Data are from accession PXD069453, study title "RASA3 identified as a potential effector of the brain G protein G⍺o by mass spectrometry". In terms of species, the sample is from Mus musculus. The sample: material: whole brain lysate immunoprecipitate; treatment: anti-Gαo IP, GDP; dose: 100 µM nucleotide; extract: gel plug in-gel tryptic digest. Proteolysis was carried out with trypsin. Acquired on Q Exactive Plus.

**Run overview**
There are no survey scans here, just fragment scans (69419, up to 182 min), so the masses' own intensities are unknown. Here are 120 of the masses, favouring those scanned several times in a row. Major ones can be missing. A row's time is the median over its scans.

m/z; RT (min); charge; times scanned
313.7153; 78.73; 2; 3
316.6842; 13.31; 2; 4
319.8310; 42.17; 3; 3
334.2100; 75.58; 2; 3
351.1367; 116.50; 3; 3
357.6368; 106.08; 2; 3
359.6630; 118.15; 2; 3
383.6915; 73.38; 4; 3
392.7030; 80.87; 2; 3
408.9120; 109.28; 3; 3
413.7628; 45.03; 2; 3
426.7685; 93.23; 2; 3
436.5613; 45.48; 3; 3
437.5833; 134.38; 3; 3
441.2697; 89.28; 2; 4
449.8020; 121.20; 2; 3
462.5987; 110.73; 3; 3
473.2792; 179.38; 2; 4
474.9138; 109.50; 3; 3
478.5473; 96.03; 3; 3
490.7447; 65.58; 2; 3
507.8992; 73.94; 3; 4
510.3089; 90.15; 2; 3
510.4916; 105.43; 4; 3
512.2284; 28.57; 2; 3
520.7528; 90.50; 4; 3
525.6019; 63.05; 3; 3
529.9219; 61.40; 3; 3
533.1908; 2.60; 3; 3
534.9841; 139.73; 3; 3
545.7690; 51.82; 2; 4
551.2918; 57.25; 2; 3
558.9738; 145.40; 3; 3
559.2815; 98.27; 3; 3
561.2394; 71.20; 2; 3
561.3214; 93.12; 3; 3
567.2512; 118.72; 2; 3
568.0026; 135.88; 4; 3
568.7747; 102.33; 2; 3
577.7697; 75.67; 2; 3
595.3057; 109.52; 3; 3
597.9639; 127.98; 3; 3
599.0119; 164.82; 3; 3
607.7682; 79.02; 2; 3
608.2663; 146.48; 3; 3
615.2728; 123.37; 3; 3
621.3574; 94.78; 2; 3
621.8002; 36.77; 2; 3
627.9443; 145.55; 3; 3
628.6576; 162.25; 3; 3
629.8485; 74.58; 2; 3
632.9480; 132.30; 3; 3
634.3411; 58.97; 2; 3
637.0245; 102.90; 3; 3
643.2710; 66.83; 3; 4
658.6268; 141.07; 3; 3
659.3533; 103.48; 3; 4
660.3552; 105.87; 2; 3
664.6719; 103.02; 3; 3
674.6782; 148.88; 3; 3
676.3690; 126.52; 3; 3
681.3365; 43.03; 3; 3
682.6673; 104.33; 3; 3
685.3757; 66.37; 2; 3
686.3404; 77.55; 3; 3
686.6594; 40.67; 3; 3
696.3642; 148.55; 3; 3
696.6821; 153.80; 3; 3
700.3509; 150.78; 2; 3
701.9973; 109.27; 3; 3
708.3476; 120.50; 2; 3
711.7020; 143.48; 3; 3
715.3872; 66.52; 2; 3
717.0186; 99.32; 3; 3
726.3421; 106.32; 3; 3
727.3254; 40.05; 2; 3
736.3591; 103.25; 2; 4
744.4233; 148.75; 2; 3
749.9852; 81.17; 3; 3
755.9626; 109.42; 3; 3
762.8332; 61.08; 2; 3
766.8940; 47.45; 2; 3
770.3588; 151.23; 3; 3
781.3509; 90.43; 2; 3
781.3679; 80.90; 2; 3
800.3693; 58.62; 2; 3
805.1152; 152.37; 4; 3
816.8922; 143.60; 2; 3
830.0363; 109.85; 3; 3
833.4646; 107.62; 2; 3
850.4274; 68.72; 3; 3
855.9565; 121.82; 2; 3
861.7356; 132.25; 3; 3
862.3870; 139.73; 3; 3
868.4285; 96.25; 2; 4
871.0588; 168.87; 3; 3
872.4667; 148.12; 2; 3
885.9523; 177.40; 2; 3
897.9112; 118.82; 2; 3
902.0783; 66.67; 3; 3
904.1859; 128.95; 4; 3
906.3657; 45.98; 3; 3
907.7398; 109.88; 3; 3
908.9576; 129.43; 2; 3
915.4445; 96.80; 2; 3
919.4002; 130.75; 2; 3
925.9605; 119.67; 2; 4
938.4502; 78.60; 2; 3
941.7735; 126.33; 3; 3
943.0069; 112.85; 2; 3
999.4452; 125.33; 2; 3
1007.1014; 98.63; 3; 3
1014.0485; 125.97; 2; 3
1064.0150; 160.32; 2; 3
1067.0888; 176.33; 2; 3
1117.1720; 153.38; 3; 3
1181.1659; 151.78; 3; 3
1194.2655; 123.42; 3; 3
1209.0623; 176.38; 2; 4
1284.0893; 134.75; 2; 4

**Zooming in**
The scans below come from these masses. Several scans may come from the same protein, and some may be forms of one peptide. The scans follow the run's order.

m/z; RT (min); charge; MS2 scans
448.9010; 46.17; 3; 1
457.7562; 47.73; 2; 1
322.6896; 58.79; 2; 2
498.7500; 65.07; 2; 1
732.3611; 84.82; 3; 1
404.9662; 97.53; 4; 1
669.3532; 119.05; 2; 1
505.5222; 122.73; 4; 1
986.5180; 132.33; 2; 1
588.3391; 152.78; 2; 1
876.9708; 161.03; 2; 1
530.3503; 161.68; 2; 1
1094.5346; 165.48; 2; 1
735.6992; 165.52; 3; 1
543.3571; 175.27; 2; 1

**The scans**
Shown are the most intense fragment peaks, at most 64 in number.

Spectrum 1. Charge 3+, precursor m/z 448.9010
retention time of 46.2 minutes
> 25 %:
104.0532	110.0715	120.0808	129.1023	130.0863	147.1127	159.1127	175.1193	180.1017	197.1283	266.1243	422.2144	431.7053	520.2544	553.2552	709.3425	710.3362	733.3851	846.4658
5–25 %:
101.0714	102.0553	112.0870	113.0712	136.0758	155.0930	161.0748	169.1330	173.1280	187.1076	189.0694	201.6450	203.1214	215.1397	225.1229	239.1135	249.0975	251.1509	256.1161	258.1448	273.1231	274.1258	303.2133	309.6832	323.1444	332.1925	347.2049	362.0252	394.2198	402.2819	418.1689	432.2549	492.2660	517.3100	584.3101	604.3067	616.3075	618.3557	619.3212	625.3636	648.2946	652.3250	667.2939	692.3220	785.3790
Proposed peptides: {"LM(+15.99)THLDTDVKR": "99%"}
Protein: Chaperone Ric-8A (Ric8a, Q3TIR3)
Peak annotations:
imm. M 104.0532
imm. H 110.0715
imm. R-NH3 112.0870
y1 175.1193
b2-CH4SO 197.1283
y3++ 201.6450
y2 303.2133
y5++ 309.6832
y3 402.2819
y8++ 492.2660
y4 517.3100
y10-CH4SO++ 584.3101
y10++ 616.3075
y5 618.3557
y6 733.3851
y7 846.4658

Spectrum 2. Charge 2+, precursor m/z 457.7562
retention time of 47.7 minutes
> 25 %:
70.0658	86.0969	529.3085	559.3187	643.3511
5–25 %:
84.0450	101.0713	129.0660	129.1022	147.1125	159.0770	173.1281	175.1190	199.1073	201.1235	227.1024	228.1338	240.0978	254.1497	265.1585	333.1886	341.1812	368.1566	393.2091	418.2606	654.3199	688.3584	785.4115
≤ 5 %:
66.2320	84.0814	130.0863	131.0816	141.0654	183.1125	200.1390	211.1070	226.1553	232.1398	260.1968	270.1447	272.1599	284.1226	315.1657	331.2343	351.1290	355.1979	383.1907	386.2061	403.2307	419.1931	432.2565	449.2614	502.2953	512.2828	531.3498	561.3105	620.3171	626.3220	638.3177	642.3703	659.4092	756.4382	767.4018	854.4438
Proposed peptides: {"ASINPVTGR": "99%"}
Protein: Chaperone Ric-8A (Ric8a, Q3TIR3)
Peak annotations:
imm. P 70.0658
imm. L/I 86.0969
a2 131.0816
b2-H2O 141.0654
b2 159.0770
int(SI-CO) 173.1281
y1 175.1190
int(SI-H2O) 183.1125
int(IN-CO) 200.1390
int(SI) 201.1235
int(IN) 228.1338
y2 232.1398
b3-H2O 254.1497
y5++ 265.1585
b3 272.1599
int(SIN) 315.1657
y3 333.1886
int(PVTG) 355.1979
b4 386.2061
y4 432.2565
y5-NH3 512.2828
y5 529.3085
y6-NH3 626.3220
y6 643.3511
y7 756.4382
Probably mixed in: GAPEGVIDR (2+, m/z 457.24): b2 129.0660, y3 403.2307, y4 502.2953, y5 559.3187, y6 688.3584, y7 785.4115

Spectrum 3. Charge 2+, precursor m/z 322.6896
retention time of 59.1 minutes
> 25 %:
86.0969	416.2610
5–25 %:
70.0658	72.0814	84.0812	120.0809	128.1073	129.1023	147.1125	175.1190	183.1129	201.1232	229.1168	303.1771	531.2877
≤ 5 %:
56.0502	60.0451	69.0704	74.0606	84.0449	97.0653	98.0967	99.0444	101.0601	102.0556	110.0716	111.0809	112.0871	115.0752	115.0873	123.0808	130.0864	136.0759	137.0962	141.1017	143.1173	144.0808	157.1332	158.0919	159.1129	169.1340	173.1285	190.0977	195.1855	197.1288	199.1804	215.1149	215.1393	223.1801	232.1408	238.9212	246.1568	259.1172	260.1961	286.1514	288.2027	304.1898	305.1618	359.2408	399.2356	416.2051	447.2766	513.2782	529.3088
Proposed peptides: no peptide assigned

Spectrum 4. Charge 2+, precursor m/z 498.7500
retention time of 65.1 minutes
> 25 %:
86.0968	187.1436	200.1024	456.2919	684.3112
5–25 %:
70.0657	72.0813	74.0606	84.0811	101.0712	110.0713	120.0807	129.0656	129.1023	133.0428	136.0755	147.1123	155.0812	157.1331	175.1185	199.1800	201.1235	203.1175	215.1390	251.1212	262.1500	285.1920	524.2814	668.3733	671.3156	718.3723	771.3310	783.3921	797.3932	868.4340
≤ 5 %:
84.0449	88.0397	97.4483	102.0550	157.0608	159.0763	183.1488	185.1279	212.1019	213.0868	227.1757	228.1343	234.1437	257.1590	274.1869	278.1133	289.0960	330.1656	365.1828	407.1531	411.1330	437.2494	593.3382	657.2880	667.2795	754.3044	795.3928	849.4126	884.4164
Proposed peptides: {"GAAIC(+57.02)SYVR": "99%"}
Protein: Alpha-1,3/1,6-mannosyltransferase ALG2 (Alg2, Q9DBE8)
Peak annotations:
imm. V 72.0813
imm. L/I 86.0968
a2 101.0712
b2 129.0656
imm. C(cam) 133.0428
imm. Y 136.0755
int(AI-CO) 157.1331
y1 175.1185
int(AI) 185.1279
b3 200.1024
y2-NH3 257.1590
y2 274.1869
int(C(+57.02)SY) 411.1330
y3 437.2494
y4 524.2814
y5-NH3 667.2795
y5 684.3112
y6 797.3932
y7 868.4340
Probably mixed in: TLDPDPAIR (2+, m/z 499.27): b2 215.1390, b3 330.1656, y4 456.2919, y6 668.3733, y7 783.3921

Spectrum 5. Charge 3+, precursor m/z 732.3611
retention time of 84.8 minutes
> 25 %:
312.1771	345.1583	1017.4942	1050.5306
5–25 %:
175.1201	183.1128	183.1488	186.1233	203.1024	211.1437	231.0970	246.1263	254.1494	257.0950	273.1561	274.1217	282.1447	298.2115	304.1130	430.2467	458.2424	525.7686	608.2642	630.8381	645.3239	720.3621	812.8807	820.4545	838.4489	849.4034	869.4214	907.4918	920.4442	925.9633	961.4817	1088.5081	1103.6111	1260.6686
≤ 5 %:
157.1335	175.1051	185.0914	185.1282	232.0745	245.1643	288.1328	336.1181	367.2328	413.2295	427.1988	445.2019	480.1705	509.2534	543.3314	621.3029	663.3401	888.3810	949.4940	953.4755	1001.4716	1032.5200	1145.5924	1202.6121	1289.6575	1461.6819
Proposed peptides: {"LC(+57.02)ALLYGDSGKPAEGGGSVTSR": "99%"}
Protein: Glutamate decarboxylase 2 (Gad2, P48320)
Peak annotations:
int(AL-CO) 157.1335
y1 175.1201
int(AL) 185.1282
int(GK) 186.1233
int(C(+57.02)A) 232.0745
a2 246.1263
int(SGK) 273.1561
b2 274.1217
int(ALL) 298.2115
int(YGD) 336.1181
b3 345.1583
a4 430.2467
b4 458.2424
y11++ 509.2534
y14++ 645.3239
y7 663.3401
y8 720.3621
y17++ 812.8807
y9 849.4034
y18++ 869.4214
y10 920.4442
y19++ 925.9633
y20++ 961.4817
y11 1017.4942
y12 1145.5924
y13 1202.6121
y16 1461.6819

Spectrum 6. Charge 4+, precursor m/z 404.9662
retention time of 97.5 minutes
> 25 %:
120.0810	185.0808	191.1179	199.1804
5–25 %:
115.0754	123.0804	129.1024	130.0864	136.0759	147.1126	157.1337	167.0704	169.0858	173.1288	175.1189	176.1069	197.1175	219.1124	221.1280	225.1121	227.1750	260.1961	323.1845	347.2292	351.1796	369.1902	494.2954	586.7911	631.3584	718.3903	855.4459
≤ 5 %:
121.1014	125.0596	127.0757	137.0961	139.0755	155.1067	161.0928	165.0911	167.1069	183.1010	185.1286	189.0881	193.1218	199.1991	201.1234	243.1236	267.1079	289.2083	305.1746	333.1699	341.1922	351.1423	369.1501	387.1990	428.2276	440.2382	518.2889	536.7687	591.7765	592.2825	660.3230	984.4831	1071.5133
Proposed peptides: {"LIAFTSEHSHFSLK": "99%"}
Protein: Glutamate decarboxylase 2 (Gad2, P48320)
Peak annotations:
imm. F 120.0810
y1-H2O 129.1024
y1-NH3 130.0864
y1 147.1126
int(IA-CO) 157.1337
int(TS-CO) 161.0928
int(SL-CO) 173.1288
int(IA) 185.1286
int(TS) 189.0881
int(AF-CO) 191.1179
a2 199.1804
int(SL) 201.1234
int(AF) 219.1124
b2 227.1750
y2 260.1961
int(EH) 267.1079
y3 347.2292
y6-NH3++ 351.1796
y7++ 428.2276
y4 494.2954
y10++ 586.7911
y5 631.3584
y11++ 660.3230
y6 718.3903
y7 855.4459
y8 984.4831
y9 1071.5133

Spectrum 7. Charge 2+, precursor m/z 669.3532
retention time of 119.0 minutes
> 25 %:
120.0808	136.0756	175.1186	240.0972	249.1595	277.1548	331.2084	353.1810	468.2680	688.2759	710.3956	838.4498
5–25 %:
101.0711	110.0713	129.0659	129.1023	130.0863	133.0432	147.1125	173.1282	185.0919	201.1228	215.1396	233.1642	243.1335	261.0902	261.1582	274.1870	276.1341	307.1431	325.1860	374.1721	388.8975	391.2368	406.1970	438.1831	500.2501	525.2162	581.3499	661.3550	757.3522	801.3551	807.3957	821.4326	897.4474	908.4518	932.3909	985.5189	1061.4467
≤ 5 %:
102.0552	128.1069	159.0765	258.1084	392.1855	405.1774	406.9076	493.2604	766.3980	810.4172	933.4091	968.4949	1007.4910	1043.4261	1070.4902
Proposed peptides: {"(-17.03)-QQLFQELHGVR": "99%"}
Protein: Chaperone Ric-8A (Ric8a, Q3TIR3)
Peak annotations:
imm. Q 101.0711
imm. E 102.0552
imm. H 110.0713
imm. F 120.0808
y1 175.1186
b2 240.0972
y2 274.1870
a3 325.1860
y3 331.2084
b3 353.1810
int(FQE) 405.1774
y4 468.2680
y8++ 493.2604
b4 500.2501
y5 581.3499
y6 710.3956
b6 757.3522
y7-NH3 821.4326
y7 838.4498
y8-NH3 968.4949
y8 985.5189
b8 1007.4910
Probably mixed in: YLEMIYSMC(+57.02)K (2+, m/z 669.30): y1 147.1125, b2 277.1548, y2 307.1431, b3 406.1970, y3 438.1831, y4 525.2162, y5 688.2759, y8 1061.4467

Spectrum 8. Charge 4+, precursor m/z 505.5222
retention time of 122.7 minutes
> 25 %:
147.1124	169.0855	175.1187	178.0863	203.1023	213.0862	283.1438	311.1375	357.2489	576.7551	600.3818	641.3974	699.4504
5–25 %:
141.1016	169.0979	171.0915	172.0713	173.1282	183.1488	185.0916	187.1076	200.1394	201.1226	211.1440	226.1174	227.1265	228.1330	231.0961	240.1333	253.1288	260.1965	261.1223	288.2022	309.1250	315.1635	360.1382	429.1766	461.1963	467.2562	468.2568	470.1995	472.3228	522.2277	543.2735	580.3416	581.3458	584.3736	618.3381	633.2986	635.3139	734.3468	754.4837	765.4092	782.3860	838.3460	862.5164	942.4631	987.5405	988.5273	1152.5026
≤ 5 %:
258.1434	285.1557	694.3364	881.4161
Proposed peptides: {"TEEFHGHTVNLLGNLPLK": "99%"}
Protein: Chaperone Ric-8A (Ric8a, Q3TIR3)
Peak annotations:
y1 147.1124
a2 203.1023
b2-H2O 213.0862
b2 231.0961
y2 260.1965
int(LGN) 285.1557
int(TVN) 315.1635
y3 357.2489
b3 360.1382
b8-H2O++ 461.1963
b8++ 470.1995
b10++ 576.7551
y5 584.3736
b11++ 633.2986
y6 641.3974
y7 754.4837
b7 838.3460
b10 1152.5026

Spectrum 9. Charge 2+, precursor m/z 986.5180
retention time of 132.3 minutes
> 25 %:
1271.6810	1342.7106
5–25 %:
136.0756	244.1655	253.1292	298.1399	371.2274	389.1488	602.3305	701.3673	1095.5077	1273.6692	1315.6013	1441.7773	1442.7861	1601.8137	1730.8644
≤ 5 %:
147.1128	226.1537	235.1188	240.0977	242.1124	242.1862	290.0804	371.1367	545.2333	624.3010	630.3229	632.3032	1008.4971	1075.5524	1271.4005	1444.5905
Proposed peptides: {"LKEC(+57.02)VAPVLNVLTEC(+57.02)AR": "90%"}
Protein: Chaperone Ric-8A (Ric8a, Q3TIR3)
Peak annotations:
b2 242.1862
int(EC(+57.02)) 290.0804
int(EC(+57.02)V-H2O) 371.1367
b3 371.2274
int(EC(+57.02)V) 389.1488
a5 602.3305
b5 630.3229
b6 701.3673
y9 1075.5524
y11 1271.6810
y12 1342.7106
y13 1441.7773
y13 iso1 1442.7861
y14 1601.8137
y15 1730.8644

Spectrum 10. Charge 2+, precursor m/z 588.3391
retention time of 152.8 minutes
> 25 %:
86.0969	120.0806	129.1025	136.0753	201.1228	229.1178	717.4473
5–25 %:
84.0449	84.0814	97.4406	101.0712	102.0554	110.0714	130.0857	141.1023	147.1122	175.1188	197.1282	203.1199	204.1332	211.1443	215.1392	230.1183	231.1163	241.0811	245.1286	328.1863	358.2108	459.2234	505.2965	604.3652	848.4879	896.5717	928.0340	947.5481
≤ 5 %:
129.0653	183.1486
Proposed peptides: {"DIVMLVTSLGK": "99%"}
Protein: Neutral amino acid transporter A (Slc1a4, O35874)
Peak annotations:
imm. K-NH3 84.0814
imm. L/I 86.0969
y1-H2O 129.1025
y1-NH3 130.0857
y1 147.1122
a2 201.1228
int(VM-CO) 203.1199
y2 204.1332
b2 229.1178
b2 iso1 230.1183
int(VM) 231.1163
int(ML) 245.1286
b3 328.1863
b4 459.2234
y5 505.2965
y6 604.3652
y7 717.4473
y8 848.4879
y9 947.5481

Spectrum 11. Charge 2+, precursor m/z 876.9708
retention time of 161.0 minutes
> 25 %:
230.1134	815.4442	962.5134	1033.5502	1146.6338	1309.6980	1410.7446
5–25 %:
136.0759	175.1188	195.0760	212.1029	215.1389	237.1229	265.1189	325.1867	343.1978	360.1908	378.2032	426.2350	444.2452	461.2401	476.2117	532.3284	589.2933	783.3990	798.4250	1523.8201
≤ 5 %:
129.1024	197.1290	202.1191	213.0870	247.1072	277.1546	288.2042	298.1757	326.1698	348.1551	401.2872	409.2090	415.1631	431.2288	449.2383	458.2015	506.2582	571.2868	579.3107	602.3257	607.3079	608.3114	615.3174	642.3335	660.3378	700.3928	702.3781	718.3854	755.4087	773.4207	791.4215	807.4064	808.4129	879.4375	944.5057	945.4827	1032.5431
Proposed peptides: {"TQITYLAFPGEMLLR": "99%"}
Protein: Neutral amino acid transporter A (Slc1a4, O35874)
Peak annotations:
imm. Y 136.0759
y1 175.1188
int(IT-H2O) 197.1290
a2 202.1191
b2-H2O 212.1029
b2-NH3 213.0870
int(IT) 215.1389
b2 230.1134
int(TY-CO) 237.1229
int(TY-H2O) 247.1072
int(TY) 265.1189
int(YL) 277.1546
y2 288.2042
b3-H2O 325.1867
b3-NH3 326.1698
b3 343.1978
int(ITY-H2O) 360.1908
int(ITY) 378.2032
y3 401.2872
int(PGEM) 415.1631
b4-H2O 426.2350
b4 444.2452
int(TYLA) 449.2383
int(QITY) 506.2582
y4 532.3284
a5 579.3107
b5-H2O 589.2933
b5 607.3079
b6-H2O 702.3781
y6 718.3854
b7-H2O 773.4207
y7-NH3 798.4250
y7 815.4442
y8-H2O 944.5057
y8-NH3 945.4827
y8 962.5134
y9 1033.5502
y10 1146.6338
y11 1309.6980
y12 1410.7446
y13 1523.8201

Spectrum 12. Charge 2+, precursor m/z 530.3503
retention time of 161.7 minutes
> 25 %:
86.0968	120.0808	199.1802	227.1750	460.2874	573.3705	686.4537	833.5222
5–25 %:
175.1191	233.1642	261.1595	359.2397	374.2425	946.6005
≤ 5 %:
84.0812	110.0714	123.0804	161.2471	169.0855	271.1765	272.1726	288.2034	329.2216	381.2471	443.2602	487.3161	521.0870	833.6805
Proposed peptides: {"LLFLLTALR": "99%"}
Protein: Chaperone Ric-8A (Ric8a, Q3TIR3)
Peak annotations:
imm. L/I 86.0968
imm. F 120.0808
y1 175.1191
a2 199.1802
b2 227.1750
int(LF-CO) 233.1642
int(LF) 261.1595
y2-NH3 271.1765
y2 288.2034
y3 359.2397
b3 374.2425
y4-NH3 443.2602
y4 460.2874
y5 573.3705
y6 686.4537
y7 833.5222
y8 946.6005

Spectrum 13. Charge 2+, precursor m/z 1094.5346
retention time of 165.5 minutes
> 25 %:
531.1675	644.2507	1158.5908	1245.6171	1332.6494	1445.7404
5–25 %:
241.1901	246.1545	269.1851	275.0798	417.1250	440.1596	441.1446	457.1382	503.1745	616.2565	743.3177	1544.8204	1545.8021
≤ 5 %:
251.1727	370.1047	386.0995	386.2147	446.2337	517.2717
Proposed peptides: {"C(+39.99)LC(+57.02)NLVLSSPTAQMLAAEAR": "75%", "other": "25%"}
Protein: Chaperone Ric-8A (Ric8a, Q3TIR3), if the peptide is right
Peak annotations:
y2 246.1545
int(C(+57.02)N) 275.0798
b3 417.1250
y4 446.2337
a4 503.1745
y5 517.2717
b4 531.1675
a5 616.2565
b5 644.2507
b6 743.3177
y11 1158.5908
y12 1245.6171
y13 1332.6494
y14 1445.7404
y15 1544.8204

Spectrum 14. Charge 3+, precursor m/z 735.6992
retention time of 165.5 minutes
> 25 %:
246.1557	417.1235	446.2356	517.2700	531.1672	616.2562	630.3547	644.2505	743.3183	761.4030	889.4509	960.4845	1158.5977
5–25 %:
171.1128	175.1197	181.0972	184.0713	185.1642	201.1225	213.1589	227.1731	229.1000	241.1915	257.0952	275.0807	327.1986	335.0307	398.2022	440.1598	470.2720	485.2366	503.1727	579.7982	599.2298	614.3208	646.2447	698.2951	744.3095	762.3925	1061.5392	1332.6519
Proposed peptides: {"C(+57.02)LC(+57.02)NLVLSSPTAQMLAAEAR": "99%"}
Protein: Chaperone Ric-8A (Ric8a, Q3TIR3)
Peak annotations:
y1 175.1197
int(LV-CO) 185.1642
int(LS) 201.1225
int(LV) 213.1589
y2 246.1557
int(C(+57.02)N) 275.0807
int(PTAQ) 398.2022
y4 446.2356
y5 517.2700
b4-NH3 531.1672
y11++ 579.7982
y6 630.3547
b5-NH3 644.2505
b6-NH3 743.3183
y7 761.4030
y8 889.4509
y9 960.4845
y10 1061.5392
y11 1158.5977
y13 1332.6519

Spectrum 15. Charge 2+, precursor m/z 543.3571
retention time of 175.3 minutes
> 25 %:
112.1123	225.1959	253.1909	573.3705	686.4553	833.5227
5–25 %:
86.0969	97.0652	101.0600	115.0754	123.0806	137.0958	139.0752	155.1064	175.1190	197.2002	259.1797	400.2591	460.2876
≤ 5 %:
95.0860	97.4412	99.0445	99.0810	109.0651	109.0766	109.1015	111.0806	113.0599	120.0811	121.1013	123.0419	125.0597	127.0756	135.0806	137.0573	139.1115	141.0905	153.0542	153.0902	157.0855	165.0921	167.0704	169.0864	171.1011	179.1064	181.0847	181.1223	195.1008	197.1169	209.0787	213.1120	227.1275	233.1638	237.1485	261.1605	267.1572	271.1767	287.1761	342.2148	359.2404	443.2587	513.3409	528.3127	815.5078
Relative to scan 12, this peptide measures about 26.01 Da heavier. The peaks in common include that scan's y1, y3, y4, y5, y6 and y7. Moved by the same mass: scan 12's b2 to 253.1909, b3 to 400.2591.
Proposed peptides: {"(+26.02)-LLFLLTALR": "85%", "other": "15%"}
Protein: Chaperone Ric-8A (Ric8a, Q3TIR3)
Peak annotations:
imm. L/I 86.0969
a1 112.1123
imm. F 120.0811
y1 175.1190
a2 225.1959
int(LF-CO) 233.1638
b2 253.1909
int(LF) 261.1605
y2-NH3 271.1767
y3-NH3 342.2148
y3 359.2404
b3 400.2591
y4-NH3 443.2587
y4 460.2876
b4 513.3409
y5 573.3705
y6 686.4553
y7-H2O 815.5078
y7 833.5227

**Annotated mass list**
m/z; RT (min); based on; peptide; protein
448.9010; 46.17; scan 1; LM(+15.99)THLDTDVKR; Ric8a
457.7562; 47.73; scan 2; ASINPVTGR; Ric8a
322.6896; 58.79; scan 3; unassigned; -
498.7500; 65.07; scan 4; GAAIC(+57.02)SYVR; Alg2
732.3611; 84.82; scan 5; LC(+57.02)ALLYGDSGKPAEGGGSVTSR; Gad2
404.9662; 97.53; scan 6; LIAFTSEHSHFSLK; Gad2
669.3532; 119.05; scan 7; (-17.03)-QQLFQELHGVR; Ric8a
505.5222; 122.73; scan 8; TEEFHGHTVNLLGNLPLK; Ric8a
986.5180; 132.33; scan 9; LKEC(+57.02)VAPVLNVLTEC(+57.02)AR; Ric8a
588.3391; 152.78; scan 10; DIVMLVTSLGK; Slc1a4
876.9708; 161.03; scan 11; TQITYLAFPGEMLLR; Slc1a4
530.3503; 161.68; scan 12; LLFLLTALR; Ric8a
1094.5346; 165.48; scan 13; C(+39.99)LC(+57.02)NLVLSSPTAQMLAAEAR (uncertain); Ric8a, if the peptide is right
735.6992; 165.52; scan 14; C(+57.02)LC(+57.02)NLVLSSPTAQMLAAEAR; Ric8a
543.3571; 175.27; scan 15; (+26.02)-LLFLLTALR; Ric8a

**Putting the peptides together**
- Scans 1, 2, 7, 8, 9, 12, 14 and 15: 7 peptides of Chaperone Ric-8A (Ric8a, Q3TIR3). These scans cover residues 120-139, 167-175, 180-190, 267-284, 326-342, 379-389 and 450-458 of its 530 residues. Scan 13 may belong here too.
- Scans 5 and 6: 2 peptides of Glutamate decarboxylase 2 (Gad2, P48320). These scans cover residues 44-65 and 273-286 of its 585 residues.
- Scans 10 and 11: 2 peptides of Neutral amino acid transporter A (Slc1a4, O35874). These scans cover residues 70-84 and 286-296 of its 532 residues.